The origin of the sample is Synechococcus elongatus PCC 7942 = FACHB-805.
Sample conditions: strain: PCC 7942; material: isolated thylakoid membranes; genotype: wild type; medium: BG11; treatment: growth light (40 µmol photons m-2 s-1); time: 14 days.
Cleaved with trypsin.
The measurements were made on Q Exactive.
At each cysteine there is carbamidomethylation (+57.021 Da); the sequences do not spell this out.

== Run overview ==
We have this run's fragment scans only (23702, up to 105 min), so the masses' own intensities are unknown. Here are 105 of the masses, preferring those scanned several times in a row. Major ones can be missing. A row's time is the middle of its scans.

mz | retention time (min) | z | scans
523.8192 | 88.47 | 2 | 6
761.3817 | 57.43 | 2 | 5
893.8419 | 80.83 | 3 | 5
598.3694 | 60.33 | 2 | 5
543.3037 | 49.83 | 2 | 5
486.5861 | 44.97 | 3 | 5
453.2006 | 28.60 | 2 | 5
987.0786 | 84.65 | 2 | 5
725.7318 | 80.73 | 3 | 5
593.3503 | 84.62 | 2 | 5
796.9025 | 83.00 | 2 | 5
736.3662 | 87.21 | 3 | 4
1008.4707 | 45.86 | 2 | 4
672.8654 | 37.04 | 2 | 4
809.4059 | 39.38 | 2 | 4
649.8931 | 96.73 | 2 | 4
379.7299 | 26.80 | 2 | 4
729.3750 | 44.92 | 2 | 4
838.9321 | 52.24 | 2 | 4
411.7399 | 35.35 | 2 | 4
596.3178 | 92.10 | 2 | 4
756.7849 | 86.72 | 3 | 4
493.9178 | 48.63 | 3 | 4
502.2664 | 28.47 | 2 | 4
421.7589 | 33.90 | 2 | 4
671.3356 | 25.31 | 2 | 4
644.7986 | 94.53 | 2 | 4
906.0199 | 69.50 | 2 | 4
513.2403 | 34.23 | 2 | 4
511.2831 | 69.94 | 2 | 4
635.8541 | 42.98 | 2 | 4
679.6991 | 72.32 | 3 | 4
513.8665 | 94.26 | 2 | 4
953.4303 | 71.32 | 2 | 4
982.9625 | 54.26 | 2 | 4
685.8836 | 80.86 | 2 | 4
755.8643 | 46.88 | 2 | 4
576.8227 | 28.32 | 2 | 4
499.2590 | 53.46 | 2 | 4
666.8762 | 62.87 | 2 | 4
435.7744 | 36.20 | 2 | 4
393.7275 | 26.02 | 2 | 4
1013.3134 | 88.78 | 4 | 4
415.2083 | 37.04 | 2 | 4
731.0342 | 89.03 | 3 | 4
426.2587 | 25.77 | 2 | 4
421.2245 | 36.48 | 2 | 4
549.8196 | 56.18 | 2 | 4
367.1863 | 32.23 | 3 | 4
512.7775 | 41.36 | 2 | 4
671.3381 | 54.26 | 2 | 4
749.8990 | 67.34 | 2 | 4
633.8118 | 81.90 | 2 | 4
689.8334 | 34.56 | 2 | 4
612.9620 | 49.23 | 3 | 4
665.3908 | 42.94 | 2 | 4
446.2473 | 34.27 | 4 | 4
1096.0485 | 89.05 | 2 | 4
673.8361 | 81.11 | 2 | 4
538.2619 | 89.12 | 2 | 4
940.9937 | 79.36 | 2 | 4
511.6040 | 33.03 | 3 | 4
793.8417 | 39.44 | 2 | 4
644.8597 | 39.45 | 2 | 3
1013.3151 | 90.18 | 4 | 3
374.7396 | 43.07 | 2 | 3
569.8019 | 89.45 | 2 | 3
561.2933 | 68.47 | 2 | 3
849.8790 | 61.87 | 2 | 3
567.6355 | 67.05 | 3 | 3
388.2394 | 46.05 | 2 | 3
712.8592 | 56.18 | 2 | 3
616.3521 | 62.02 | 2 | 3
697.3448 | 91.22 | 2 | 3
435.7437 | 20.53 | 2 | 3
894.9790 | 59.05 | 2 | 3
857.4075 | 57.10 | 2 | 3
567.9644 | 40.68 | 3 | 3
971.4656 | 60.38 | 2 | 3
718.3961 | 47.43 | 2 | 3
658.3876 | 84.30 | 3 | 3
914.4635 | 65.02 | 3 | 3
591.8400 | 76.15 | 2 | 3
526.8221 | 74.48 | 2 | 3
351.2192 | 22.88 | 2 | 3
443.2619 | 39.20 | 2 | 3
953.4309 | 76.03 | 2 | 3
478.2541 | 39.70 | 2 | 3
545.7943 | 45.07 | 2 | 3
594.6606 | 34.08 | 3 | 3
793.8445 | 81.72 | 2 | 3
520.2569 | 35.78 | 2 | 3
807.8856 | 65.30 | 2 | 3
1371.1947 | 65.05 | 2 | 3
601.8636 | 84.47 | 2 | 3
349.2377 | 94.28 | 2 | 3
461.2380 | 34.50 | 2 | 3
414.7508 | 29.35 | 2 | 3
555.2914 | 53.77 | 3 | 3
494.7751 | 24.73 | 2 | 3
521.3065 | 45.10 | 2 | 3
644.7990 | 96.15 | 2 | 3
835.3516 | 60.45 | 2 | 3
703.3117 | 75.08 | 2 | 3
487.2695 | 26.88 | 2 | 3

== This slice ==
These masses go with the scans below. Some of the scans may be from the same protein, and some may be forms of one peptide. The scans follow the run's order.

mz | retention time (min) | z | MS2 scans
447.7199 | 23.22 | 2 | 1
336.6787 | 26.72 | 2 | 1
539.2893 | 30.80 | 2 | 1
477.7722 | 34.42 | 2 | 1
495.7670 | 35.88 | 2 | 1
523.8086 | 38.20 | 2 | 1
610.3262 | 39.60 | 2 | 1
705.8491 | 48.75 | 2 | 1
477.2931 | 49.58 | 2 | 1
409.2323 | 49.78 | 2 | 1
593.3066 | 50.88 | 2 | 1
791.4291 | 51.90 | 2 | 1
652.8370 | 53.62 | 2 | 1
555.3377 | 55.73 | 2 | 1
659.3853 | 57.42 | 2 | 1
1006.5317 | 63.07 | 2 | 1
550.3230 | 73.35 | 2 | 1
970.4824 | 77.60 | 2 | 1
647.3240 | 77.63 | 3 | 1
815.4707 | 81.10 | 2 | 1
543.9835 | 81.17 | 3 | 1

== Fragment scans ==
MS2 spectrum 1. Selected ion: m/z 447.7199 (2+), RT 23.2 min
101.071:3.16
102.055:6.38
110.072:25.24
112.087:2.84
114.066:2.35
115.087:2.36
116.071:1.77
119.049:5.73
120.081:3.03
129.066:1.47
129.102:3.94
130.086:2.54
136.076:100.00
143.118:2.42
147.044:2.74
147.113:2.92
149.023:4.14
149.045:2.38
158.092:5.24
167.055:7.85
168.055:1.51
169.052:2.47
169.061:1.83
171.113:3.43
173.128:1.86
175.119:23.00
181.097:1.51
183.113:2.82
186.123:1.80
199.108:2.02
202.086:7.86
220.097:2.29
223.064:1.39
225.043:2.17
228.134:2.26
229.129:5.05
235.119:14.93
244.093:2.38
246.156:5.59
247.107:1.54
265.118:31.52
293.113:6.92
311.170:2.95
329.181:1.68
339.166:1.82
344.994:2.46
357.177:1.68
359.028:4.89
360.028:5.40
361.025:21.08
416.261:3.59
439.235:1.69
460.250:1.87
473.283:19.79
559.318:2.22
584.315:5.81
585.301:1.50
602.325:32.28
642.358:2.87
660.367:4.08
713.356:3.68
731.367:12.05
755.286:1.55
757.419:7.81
Ion assignments:
102.06: imm E
112.09: imm R-NH3
136.08: imm Y
143.12: GI-CO internal
158.09: y1-NH3
171.11: GI internal
175.12: y1
228.13: GGI internal
229.13: y2-NH3
244.09: EGG internal
246.16: y2
265.12: a2
293.11: b2
357.18: EGGI internal
416.26: y4
473.28: y5
584.32: y6-H2O
585.30: y6-NH3
602.33: y6
713.36: y7-H2O
731.37: y7
Leading candidate: YEEGGIAR, probability 99%

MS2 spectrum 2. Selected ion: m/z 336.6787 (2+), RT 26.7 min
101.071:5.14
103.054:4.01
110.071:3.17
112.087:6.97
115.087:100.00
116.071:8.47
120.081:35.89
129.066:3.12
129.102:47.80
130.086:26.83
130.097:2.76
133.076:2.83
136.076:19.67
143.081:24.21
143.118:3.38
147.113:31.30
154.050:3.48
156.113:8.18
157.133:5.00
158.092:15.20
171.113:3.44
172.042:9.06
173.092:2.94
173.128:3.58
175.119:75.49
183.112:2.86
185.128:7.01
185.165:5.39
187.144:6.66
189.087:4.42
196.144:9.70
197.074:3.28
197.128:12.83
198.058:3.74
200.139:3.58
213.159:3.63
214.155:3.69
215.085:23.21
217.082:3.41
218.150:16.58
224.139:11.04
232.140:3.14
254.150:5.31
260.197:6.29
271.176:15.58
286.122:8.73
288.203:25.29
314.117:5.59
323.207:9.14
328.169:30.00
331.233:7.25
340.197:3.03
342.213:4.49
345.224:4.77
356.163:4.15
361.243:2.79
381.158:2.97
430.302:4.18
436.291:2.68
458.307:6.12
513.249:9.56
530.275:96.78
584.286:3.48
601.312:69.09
Ion assignments: none made
Leading candidate: not identified

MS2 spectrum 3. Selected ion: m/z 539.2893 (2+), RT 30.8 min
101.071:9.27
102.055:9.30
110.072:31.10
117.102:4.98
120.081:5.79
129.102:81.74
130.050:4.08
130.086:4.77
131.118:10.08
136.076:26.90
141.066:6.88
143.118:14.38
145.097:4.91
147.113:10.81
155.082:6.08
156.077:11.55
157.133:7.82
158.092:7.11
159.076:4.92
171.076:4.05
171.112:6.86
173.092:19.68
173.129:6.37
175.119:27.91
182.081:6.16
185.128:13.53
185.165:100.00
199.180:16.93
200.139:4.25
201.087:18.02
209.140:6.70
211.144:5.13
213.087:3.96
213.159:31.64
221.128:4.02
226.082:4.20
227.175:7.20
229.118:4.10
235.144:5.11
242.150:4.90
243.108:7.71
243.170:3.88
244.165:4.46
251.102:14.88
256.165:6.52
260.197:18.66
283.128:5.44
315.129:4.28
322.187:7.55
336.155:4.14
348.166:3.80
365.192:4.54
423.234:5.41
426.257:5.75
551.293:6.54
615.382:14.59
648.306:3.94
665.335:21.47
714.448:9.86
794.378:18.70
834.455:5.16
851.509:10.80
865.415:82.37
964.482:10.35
Ion assignments:
101.07: imm Q
102.06: imm E
120.08: imm F
158.09: y1-NH3
175.12: y1
185.17: a2
213.16: b2
315.13: AEN internal
322.19: y2
423.23: y3
551.29: y4
648.31: y5-NH3
665.34: y5
794.38: y6
865.42: y7
964.48: y8
Leading candidate: LVAENQTFR, probability 99%

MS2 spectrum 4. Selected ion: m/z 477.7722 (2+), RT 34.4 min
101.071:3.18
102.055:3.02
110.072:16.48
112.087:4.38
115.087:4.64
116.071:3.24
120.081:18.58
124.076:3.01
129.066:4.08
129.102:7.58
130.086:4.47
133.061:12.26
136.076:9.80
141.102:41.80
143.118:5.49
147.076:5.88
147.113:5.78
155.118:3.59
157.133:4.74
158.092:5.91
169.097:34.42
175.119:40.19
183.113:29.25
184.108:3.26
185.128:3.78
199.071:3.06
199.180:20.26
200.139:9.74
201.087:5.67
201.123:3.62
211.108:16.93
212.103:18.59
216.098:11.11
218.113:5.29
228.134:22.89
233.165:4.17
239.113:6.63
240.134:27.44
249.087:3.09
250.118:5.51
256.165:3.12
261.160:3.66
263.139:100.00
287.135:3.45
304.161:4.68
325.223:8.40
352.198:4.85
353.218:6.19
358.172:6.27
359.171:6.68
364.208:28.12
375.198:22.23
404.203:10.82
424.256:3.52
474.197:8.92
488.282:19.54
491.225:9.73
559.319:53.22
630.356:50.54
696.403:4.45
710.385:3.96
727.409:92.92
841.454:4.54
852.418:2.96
Ion assignments:
102.06: imm E
112.09: imm R-NH3
141.10: PA-CO internal
157.13: AI-CO internal
158.09: y1-NH3
169.10: PA internal
175.12: y1
184.11: NP-CO internal
185.13: AI internal
200.14: a2
201.09: AE internal
211.11: b2-NH3
212.10: NP internal
228.13: b2
240.13: PAA internal
256.17: AAI internal
287.14: y2-NH3
304.16: y2
353.22: PAAI internal
358.17: y3-NH3
364.21: y7++
375.20: y3
424.26: PAAIA internal
488.28: y4
559.32: y5
630.36: y6
710.39: y7-NH3
727.41: y7
841.45: y8
Leading candidate: INPAAIAER, probability 99%

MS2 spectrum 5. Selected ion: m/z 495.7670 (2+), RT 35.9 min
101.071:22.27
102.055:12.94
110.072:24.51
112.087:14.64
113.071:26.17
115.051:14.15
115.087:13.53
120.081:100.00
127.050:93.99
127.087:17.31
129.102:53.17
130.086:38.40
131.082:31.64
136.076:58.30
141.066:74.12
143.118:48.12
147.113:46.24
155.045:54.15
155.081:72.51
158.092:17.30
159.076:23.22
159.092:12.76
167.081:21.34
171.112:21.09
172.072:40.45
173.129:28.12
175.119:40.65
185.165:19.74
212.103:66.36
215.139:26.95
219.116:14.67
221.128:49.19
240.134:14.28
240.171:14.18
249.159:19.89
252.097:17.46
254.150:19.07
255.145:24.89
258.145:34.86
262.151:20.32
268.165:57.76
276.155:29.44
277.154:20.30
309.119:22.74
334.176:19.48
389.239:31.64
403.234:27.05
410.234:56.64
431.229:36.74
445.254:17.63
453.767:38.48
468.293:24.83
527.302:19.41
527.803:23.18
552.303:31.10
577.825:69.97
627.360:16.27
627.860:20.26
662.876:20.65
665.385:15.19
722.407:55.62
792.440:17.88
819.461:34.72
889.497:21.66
Ion assignments:
102.06: imm E
129.10: y1-H2O
130.09: y1-NH3
136.08: imm Y
147.11: y1
155.05: b2-NH3
172.07: b2
252.10: b3-NH3
258.15: y2-H2O
268.17: PGL internal
276.16: y2
309.12: b4-NH3
334.18: GLY internal
389.24: y3
410.23: y7++
431.23: PGLY internal
552.30: y4
665.39: y5
722.41: y6
819.46: y7
Leading candidate: GNPGLYLEK, probability 99%

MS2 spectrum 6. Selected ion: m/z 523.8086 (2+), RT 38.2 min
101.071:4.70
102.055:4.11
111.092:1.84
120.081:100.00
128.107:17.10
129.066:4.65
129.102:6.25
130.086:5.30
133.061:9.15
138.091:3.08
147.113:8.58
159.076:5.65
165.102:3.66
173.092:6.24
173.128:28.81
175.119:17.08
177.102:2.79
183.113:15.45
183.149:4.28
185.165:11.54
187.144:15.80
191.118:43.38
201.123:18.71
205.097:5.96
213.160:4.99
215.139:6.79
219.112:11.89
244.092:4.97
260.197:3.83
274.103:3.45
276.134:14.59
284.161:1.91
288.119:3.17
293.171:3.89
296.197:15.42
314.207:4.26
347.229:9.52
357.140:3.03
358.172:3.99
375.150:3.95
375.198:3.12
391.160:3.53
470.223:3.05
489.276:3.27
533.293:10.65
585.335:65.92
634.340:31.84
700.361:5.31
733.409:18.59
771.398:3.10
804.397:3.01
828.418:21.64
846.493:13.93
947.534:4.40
Ion assignments:
102.06: imm E
129.10: y1-H2O
130.09: y1-NH3
147.11: y1
173.13: a2
183.11: b2-H2O
201.12: b2
260.20: y2
274.10: GES internal
288.12: TGE internal
296.20: b3-H2O
314.21: b3
347.23: y3
375.15: TGES internal
533.29: y5
634.34: y6
733.41: y7
846.49: y8
947.53: y9
Leading candidate: VTLVTGESLK, probability 99%

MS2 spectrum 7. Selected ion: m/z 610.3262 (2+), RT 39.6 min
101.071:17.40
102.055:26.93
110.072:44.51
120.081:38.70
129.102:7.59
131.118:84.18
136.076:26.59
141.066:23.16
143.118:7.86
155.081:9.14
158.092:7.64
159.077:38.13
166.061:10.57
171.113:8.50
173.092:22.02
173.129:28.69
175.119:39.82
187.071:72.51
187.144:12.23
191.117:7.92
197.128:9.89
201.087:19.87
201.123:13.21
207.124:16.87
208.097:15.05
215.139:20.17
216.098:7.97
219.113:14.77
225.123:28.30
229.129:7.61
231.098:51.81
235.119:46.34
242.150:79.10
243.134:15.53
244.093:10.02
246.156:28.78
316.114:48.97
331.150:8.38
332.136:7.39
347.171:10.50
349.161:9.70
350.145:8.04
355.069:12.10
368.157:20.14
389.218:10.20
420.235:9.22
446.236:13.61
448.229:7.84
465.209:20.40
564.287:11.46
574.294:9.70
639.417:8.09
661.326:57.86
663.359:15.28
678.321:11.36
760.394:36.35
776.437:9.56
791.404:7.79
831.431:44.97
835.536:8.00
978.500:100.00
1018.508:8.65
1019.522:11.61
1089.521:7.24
Ion assignments:
101.07: imm Q
102.06: imm E
120.08: imm F
158.09: y1-NH3
175.12: y1
225.12: b2-NH3
229.13: y2-NH3
242.15: b2
246.16: y2
347.17: QFA internal
389.22: b3
446.24: y4
574.29: y5
661.33: y6
760.39: y7
831.43: y8
978.50: y9
Leading candidate: LQFAVSQAEAR, probability 99%

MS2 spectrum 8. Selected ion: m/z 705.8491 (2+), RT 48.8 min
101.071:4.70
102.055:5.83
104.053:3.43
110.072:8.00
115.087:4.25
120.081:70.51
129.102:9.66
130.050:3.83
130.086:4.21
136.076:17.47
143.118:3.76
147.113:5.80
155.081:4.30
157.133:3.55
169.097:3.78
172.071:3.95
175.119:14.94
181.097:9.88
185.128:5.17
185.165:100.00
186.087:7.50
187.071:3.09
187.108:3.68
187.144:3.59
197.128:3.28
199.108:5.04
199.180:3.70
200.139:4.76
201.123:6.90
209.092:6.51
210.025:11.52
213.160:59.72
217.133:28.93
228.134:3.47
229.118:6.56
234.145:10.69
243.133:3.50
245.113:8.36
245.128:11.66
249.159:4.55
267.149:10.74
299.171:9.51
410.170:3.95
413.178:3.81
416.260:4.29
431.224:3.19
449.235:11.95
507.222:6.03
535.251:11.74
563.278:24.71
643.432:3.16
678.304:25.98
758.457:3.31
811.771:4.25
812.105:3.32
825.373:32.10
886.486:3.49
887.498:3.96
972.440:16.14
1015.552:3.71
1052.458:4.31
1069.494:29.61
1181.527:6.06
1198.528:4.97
Ion assignments:
102.06: imm E
120.08: imm F
129.10: y1-H2O
130.09: y1-NH3
147.11: y1
172.07: NG internal
185.17: a2
201.12: VE-CO internal
213.16: b2
217.13: PF-CO internal
229.12: VE internal
234.15: y2
245.13: PF internal
410.17: FFD internal
431.22: y5-H2O
449.24: y5
507.22: PFFD internal
535.25: y10++
563.28: y6
678.30: y7
825.37: y8
972.44: y9
1052.46: y10-NH3
1069.49: y10
1198.53: y11
Leading candidate: IVEPFFDNGGTSK, probability 99%

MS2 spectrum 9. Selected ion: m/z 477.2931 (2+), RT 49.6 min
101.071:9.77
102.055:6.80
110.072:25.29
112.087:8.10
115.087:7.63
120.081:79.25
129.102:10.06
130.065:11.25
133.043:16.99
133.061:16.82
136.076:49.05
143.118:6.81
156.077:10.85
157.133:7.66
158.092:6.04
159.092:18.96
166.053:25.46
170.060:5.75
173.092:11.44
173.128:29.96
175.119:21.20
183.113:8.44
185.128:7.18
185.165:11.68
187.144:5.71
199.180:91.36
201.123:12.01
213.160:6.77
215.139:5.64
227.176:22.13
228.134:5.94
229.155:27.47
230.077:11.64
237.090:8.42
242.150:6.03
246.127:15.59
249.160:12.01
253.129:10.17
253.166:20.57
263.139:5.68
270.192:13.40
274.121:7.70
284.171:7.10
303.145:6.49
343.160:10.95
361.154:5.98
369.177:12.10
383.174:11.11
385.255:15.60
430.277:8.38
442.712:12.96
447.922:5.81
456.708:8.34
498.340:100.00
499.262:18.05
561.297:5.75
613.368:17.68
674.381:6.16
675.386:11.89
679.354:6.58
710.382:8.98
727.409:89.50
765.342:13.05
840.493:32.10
Ion assignments:
112.09: imm R-NH3
199.18: a2
227.18: b2
229.16: y2
343.16: LND internal
385.26: y3
498.34: y4
499.26: NDLR internal
613.37: y5
710.38: y6-NH3
727.41: y6
840.49: y7
Leading candidate: ILNDLRPL, probability 99%

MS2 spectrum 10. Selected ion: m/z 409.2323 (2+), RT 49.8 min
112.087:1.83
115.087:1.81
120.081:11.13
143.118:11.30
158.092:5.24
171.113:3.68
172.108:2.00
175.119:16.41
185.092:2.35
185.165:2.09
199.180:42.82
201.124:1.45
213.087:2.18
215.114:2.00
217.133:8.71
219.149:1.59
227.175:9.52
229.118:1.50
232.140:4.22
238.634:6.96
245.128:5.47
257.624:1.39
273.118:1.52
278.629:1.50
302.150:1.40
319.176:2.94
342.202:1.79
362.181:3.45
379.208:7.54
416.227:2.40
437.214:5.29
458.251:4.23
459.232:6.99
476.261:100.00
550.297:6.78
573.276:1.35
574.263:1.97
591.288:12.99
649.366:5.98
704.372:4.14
Ion assignments:
112.09: imm R-NH3
120.08: imm F
158.09: y1-NH3
175.12: y1
185.09: DP-CO internal
199.18: a2
201.12: LD-CO internal
213.09: DP internal
215.11: y2-NH3
217.13: PF-CO internal
227.18: b2
229.12: LD internal
232.14: y2
238.63: y4++
245.13: PF internal
302.15: PFG internal
342.20: b3
362.18: y3-NH3
379.21: y3
458.25: y4-H2O
459.23: y4-NH3
476.26: y4
573.28: y5-H2O
574.26: y5-NH3
591.29: y5
704.37: y6
Leading candidate: LLDPFGR, probability 99%

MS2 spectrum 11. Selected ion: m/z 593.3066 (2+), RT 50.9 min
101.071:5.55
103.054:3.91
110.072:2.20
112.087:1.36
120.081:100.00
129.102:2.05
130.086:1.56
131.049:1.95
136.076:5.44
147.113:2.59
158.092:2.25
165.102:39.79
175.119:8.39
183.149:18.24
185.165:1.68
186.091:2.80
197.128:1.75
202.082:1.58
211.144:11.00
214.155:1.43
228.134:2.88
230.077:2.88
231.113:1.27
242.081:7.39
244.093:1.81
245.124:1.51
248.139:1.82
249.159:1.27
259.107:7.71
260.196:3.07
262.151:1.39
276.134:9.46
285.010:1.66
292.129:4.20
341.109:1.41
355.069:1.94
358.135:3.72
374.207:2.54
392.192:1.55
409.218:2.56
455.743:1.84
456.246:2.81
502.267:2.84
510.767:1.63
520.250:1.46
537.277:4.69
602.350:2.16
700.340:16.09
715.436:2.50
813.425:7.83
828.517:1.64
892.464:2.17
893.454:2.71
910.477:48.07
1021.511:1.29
Ion assignments:
101.07: imm Q
112.09: imm R-NH3
120.08: imm F
136.08: imm Y
158.09: y1-NH3
175.12: y1
183.15: PL-CO internal
211.14: PL internal
245.12: y2-NH3
248.14: a2
259.11: b2-NH3
262.15: y2
276.13: b2
292.13: YQ internal
374.21: PLY internal
392.19: y3-NH3
409.22: y3
455.74: y7++
502.27: QPLY internal
510.77: y8-H2O++
520.25: y4-NH3
537.28: y4
700.34: y5
813.43: y6
892.46: y7-H2O
893.45: y7-NH3
910.48: y7
1021.51: y8-NH3
Leading candidate: FQPLYQFSR, probability 99%

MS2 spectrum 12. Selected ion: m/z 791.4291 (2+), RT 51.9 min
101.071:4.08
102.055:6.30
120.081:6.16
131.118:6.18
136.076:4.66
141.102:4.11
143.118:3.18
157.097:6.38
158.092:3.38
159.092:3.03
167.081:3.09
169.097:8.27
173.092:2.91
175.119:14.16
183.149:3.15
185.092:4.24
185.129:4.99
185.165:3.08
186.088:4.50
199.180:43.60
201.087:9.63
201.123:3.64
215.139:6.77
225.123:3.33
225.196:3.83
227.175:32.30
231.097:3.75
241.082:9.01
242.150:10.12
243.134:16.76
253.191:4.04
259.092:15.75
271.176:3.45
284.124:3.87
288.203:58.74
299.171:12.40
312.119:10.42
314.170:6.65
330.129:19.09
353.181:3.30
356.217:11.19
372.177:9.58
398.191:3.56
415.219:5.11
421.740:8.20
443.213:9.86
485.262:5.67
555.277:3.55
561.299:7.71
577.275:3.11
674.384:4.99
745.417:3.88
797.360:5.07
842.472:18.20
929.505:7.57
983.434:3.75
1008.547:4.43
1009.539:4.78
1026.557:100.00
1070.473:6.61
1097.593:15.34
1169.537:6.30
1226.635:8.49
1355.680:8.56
Ion assignments:
102.06: imm E
141.10: AP-CO internal
157.10: PS-CO internal
158.09: y1-NH3
167.08: PS-H2O internal
169.10: AP internal
173.09: EA-CO internal
175.12: y1
185.09: PS internal
185.13: AL internal
199.18: a2
201.09: EA internal
201.12: LS internal
215.14: LE-CO internal
225.12: LE-H2O internal
227.18: b2
231.10: EE-CO internal
241.08: EE-H2O internal
243.13: LE internal
259.09: EE internal
271.18: y2-NH3
288.20: y2
312.12: EEA-H2O internal
330.13: EEA internal
353.18: APSP internal
356.22: b3
372.18: LEE internal
421.74: y8++
443.21: LEEA internal
485.26: b4
555.28: PALSAD internal
561.30: y5
674.38: y6
745.42: y7
842.47: y8
929.51: y9
1008.55: y10-H2O
1009.54: y10-NH3
1026.56: y10
1097.59: y11
1226.64: y12
1355.68: y13
Leading candidate: LLEEAPSPALSADLR, probability 99%

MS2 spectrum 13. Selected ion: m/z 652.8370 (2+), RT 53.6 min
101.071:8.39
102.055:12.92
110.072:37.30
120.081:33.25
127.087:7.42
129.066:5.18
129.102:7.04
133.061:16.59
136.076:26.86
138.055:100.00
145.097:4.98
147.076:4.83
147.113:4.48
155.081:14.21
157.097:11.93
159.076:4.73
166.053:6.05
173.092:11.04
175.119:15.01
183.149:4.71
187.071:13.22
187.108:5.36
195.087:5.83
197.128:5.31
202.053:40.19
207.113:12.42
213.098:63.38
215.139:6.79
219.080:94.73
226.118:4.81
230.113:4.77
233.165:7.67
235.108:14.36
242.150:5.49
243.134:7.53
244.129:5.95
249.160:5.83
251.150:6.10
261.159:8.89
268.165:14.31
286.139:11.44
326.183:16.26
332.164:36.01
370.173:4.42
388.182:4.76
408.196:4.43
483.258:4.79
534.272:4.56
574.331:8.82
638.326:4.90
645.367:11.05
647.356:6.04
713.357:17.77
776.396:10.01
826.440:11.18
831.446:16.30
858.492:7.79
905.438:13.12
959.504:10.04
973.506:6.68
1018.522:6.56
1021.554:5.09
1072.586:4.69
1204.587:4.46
Ion assignments:
110.07: imm H
120.08: imm F
155.08: b2-CH4SO
195.09: y2-H2O
213.10: y2
219.08: b2
226.12: GSV-H2O internal
244.13: GSV internal
268.17: b3-CH4SO
326.18: y3
332.16: b3
408.20: M(+15.99)LF internal
638.33: y7-H2O
713.36: y8
826.44: y9
973.51: y10
Leading candidate: AM(+15.99)LFLGSGSVIHG, probability 99%

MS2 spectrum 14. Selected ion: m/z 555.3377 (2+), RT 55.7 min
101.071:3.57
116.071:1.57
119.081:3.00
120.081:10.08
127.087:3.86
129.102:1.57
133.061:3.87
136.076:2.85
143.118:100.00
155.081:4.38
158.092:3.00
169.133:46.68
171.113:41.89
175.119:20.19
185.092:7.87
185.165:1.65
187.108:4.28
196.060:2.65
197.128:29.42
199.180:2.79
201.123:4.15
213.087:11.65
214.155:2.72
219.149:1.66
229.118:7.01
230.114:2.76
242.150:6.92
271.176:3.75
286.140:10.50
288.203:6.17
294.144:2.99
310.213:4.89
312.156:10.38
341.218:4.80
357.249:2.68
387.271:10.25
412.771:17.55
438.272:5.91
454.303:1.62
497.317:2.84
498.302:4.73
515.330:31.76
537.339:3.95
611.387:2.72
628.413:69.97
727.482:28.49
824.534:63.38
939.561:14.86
Ion assignments:
101.07: imm Q
143.12: a2
158.09: y1-NH3
169.13: PV-CO internal
171.11: b2
175.12: y1
185.09: DP-CO internal
197.13: PV internal
201.12: LD-CO internal
213.09: DP internal
214.16: IQ-CO internal
229.12: LD internal
242.15: IQ internal
271.18: y2-NH3
286.14: b3
288.20: y2
310.21: PVI internal
312.16: DPV internal
341.22: VIQ internal
387.27: y3
412.77: y7++
438.27: PVIQ internal
454.30: IQVL internal
497.32: y4-H2O
498.30: y4-NH3
515.33: y4
537.34: PVIQV internal
611.39: y5-NH3
628.41: y5
727.48: y6
824.53: y7
939.56: y8
Leading candidate: GLDPVIQVLR, probability 99%

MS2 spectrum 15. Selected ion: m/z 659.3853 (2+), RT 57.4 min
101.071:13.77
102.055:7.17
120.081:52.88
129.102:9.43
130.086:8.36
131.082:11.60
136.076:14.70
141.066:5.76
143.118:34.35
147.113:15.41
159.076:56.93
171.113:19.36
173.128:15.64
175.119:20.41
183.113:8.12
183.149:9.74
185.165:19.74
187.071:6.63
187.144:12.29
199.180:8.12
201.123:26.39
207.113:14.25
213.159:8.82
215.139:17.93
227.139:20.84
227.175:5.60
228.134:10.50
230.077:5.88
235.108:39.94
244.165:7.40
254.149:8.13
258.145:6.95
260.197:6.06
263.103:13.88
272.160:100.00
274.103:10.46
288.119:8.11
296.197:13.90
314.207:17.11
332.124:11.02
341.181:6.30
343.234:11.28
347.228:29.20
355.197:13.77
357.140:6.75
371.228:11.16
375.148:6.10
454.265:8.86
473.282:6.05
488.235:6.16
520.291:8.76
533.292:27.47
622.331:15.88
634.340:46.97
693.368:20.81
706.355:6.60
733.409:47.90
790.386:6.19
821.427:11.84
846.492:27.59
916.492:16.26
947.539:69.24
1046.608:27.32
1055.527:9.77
Against scan 6, the neutral mass is about 271.15 Da heavier. The peaks in common include scan 6's y1, y2, y3, y5, y6, y7, y8 and y9.
Ion assignments:
102.06: imm E
129.10: y1-H2O
130.09: y1-NH3
131.08: a2
141.07: b2-H2O
143.12: GL-CO internal
147.11: y1
159.08: b2
171.11: GL internal
173.13: VT-CO internal
183.11: VT-H2O internal
185.17: LV-CO internal
187.07: GE internal
187.14: TL-CO internal
201.12: VT internal
213.16: LV internal
215.14: TL internal
244.17: a3
254.15: b3-H2O
258.15: VTG internal
260.20: y2
272.16: b3
274.10: GES internal
288.12: TGE internal
296.20: LVT-H2O internal
314.21: LVT internal
343.23: a4
347.23: y3
371.23: b4
375.15: TGES internal
454.27: b5-H2O
533.29: y5
634.34: y6
733.41: y7
846.49: y8
947.54: y9
1046.61: y10
Leading candidate: TGLVTLVTGESLK, probability 99%

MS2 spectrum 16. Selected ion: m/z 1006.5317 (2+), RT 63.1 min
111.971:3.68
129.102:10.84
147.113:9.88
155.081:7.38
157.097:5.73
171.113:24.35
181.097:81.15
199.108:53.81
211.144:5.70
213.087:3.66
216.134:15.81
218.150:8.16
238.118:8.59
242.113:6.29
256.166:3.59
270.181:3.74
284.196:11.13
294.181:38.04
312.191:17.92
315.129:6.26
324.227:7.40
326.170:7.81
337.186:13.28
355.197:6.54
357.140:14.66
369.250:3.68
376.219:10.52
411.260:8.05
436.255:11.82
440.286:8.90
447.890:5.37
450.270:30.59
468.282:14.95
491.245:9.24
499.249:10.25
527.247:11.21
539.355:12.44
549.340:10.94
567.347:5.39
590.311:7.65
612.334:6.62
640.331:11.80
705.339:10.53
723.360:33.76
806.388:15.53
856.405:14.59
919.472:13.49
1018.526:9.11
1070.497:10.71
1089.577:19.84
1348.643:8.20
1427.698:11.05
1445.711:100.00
Ion assignments:
129.10: a2
147.11: y1
157.10: b2
218.15: y2
242.11: PGS internal
256.17: b3
284.20: GLL internal
294.18: PTI-H2O internal
312.19: PTI internal
355.20: GVPT internal
357.14: PGSD internal
376.22: y4
411.26: VPTI internal
436.26: b5-H2O
491.25: y5
527.25: PGSDGL internal
539.36: a6
549.34: b6-H2O
567.35: b6
590.31: y6
705.34: y7
723.36: y15++
806.39: y8
919.47: y9
1089.58: y11
1427.70: y15-H2O
1445.71: y15
Leading candidate: VGVPTIPGSDGLLTDVDSAAK, probability 99%

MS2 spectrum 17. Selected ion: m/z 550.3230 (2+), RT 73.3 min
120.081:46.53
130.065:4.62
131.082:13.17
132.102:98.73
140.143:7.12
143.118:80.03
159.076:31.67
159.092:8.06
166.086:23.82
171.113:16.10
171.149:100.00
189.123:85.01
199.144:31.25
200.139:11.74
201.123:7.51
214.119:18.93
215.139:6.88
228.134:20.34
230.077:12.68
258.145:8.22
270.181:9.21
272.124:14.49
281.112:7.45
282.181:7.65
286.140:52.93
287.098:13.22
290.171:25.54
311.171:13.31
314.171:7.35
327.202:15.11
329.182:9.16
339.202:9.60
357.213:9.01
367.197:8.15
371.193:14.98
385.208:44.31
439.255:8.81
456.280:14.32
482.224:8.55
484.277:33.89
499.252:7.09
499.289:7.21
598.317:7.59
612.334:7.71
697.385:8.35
Ion assignments:
131.08: TG-CO internal
132.10: y1
159.08: TG internal
171.11: y2-H2O
171.15: a2
189.12: y2
199.14: b2
200.14: NL-CO internal
214.12: VN internal
215.14: LT internal
228.13: NL internal
270.18: GLV internal
272.12: VDG internal
286.14: DGL internal
290.17: y3
311.17: NLT-H2O internal
314.17: b3
327.20: LVN internal
329.18: NLT internal
371.19: b4
385.21: VDGL internal
456.28: a5
484.28: b5
499.29: y5-H2O
697.39: b7
Leading candidate: VVDGLVNLTGL, probability 99%

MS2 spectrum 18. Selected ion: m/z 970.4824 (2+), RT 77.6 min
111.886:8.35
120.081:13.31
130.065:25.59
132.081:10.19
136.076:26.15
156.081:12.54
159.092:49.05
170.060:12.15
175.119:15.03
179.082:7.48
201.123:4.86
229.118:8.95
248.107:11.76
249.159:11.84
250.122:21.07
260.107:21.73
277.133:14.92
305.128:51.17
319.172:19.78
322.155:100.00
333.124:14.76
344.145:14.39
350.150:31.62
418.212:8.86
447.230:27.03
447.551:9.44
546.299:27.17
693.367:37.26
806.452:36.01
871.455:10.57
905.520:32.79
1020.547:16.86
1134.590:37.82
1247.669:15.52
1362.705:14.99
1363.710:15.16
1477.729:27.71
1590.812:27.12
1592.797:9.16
Ion assignments:
120.08: imm F
136.08: imm Y
159.09: imm W
175.12: y1
201.12: LD-CO internal
229.12: LD internal
319.17: y3
322.16: a2
344.15: LDD internal
350.15: b2
447.23: y4
546.30: y5
693.37: y6
806.45: y7
905.52: y8
1020.55: y9
1134.59: y10
1247.67: y11
1362.71: y12
1363.71: y12 isotope
1477.73: y13
1590.81: y14
Leading candidate: WYLDDLNDVLFVQGSR, probability 99%

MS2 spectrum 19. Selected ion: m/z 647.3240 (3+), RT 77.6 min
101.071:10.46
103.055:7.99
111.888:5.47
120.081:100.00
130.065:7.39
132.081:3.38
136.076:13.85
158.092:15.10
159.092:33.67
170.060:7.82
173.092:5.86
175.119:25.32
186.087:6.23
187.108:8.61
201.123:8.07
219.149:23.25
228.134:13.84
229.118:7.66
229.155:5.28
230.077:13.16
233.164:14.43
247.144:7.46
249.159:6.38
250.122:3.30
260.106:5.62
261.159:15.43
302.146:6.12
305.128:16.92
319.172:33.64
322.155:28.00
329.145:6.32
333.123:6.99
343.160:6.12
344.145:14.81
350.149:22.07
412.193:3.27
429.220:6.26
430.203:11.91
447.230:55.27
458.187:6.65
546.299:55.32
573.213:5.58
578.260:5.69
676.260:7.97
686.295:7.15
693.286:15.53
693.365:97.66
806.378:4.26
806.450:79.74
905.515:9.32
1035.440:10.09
The same neutral mass as scan 18, at another charge and at about the same time. The peaks in common include scan 18's b2, y1, y3, y4, y5, y6, y7 and y8.
Ion assignments:
101.07: imm Q
120.08: imm F
136.08: imm Y
158.09: y1-NH3
159.09: imm W
175.12: y1
186.09: QG internal
201.12: LD-CO internal
219.15: FV-CO internal
228.13: LN internal
229.12: LD internal
230.08: ND internal
233.16: LF-CO internal
247.14: FV internal
261.16: LF internal
302.15: y3-NH3
319.17: y3
322.16: a2
329.15: NDV internal
343.16: DLN internal
344.15: LDD internal
350.15: b2
429.22: y4-H2O
430.20: y4-NH3
447.23: y4
458.19: DDLN internal
546.30: y5
578.26: b4
693.29: b5
693.37: y6
806.38: b6
806.45: y7
905.52: y8
1035.44: b8
Leading candidate: WYLDDLNDVLFVQGSR, probability 99%

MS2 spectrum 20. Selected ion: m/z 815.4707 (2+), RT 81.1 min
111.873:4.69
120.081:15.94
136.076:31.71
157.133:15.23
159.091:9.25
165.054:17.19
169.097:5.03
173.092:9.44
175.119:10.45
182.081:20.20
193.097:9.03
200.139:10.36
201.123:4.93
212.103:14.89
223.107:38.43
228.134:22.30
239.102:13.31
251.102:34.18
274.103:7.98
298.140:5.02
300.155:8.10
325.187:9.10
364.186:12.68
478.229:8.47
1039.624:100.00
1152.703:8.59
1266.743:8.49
Ion assignments:
136.08: imm Y
175.12: y1
200.14: LN-CO internal
212.10: PN internal
223.11: a2
228.13: LN internal
251.10: b2
325.19: NIP internal
364.19: b3
478.23: b4
1039.62: y10
1152.70: y11
1266.74: y12
Leading candidate: SYLNIPNIIAAALTR, probability 90%

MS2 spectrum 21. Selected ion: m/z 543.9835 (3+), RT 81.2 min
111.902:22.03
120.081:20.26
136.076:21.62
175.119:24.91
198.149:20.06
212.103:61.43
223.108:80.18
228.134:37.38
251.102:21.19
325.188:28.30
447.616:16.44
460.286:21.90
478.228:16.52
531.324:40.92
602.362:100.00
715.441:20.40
Same neutral mass as scan 20, at another charge and at about the same time. Recurring here: scan 20's b2, b4 and y1.
Ion assignments:
136.08: imm Y
175.12: y1
212.10: PN internal
223.11: a2
228.13: LN internal
251.10: b2
325.19: NIP internal
460.29: y4
478.23: b4
531.32: y5
602.36: y6
715.44: y7
Leading candidate: SYLNIPNIIAAALTR, probability 99%

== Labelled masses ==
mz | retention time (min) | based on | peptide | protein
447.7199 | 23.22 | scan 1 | YEEGGIAR | Hemolysin secretion protein-like (Q31LY5)
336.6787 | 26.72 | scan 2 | unassigned | -
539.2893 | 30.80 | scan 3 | LVAENQTFR | Hemolysin secretion protein-like (Q31LY5)
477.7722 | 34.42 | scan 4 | INPAAIAER | Proton-translocating NADH-quinone oxidoreductase, chain L (Q31LR2)
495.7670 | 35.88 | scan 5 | GNPGLYLEK | accC
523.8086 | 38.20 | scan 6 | VTLVTGESLK | Proton-translocating NADH-quinone oxidoreductase, chain L (Q31LR2)
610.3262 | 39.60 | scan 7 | LQFAVSQAEAR | Hemolysin secretion protein-like (Q31LY5)
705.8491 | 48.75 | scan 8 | IVEPFFDNGGTSK | nrtB
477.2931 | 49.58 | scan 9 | ILNDLRPL | Hemolysin secretion protein-like (Q31LY5)
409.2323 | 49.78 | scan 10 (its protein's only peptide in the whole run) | LLDPFGR | Serine aminopeptidase S33 domain-containing protein (Q31MP2) (rests on one peptide)
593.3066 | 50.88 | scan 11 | FQPLYQFSR | Proton-translocating NADH-quinone oxidoreductase, chain L (Q31LR2)
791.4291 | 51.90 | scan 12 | LLEEAPSPALSADLR | accC
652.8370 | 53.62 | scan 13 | AM(+15.99)LFLGSGSVIHG | Proton-translocating NADH-quinone oxidoreductase, chain L (Q31LR2)
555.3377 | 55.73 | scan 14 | GLDPVIQVLR | nrtB
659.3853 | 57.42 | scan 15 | TGLVTLVTGESLK | Proton-translocating NADH-quinone oxidoreductase, chain L (Q31LR2)
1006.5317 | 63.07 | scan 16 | VGVPTIPGSDGLLTDVDSAAK | accC
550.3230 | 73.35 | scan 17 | VVDGLVNLTGL | Proton-translocating NADH-quinone oxidoreductase, chain L (Q31LR2)
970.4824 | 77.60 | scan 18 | WYLDDLNDVLFVQGSR | Proton-translocating NADH-quinone oxidoreductase, chain L (Q31LR2)
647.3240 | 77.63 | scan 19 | WYLDDLNDVLFVQGSR | Proton-translocating NADH-quinone oxidoreductase, chain L (Q31LR2)
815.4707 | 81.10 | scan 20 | SYLNIPNIIAAALTR | accC
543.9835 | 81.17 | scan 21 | SYLNIPNIIAAALTR | accC

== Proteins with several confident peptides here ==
- Scans 1, 3, 7 and 9: 4 peptides of Hemolysin secretion protein-like (Synpcc7942_1904, Q31LY5). These scans cover residues 126-134, 198-213 and 240-250 of its 441 residues.
- Scans 4, 6, 11, 13, 15, 17, 18 and 19: 7 peptides of Proton-translocating NADH-quinone oxidoreductase, chain L (Synpcc7942_1977, Q31LR2). These scans cover residues 354-366, 569-586, 589-604 and 617-637 of its 665 residues.
- Scans 5, 12, 16, 20 and 21: 4 peptides of Biotin carboxylase (accC, Q54755). These scans cover residues 60-74, 127-147, 194-202 and 239-253 of its 453 residues.
- Scans 8 and 14: 2 peptides of Nitrate import permease protein NrtB (nrtB, P38044). These scans cover residues 66-78 and 118-127 of its 279 residues.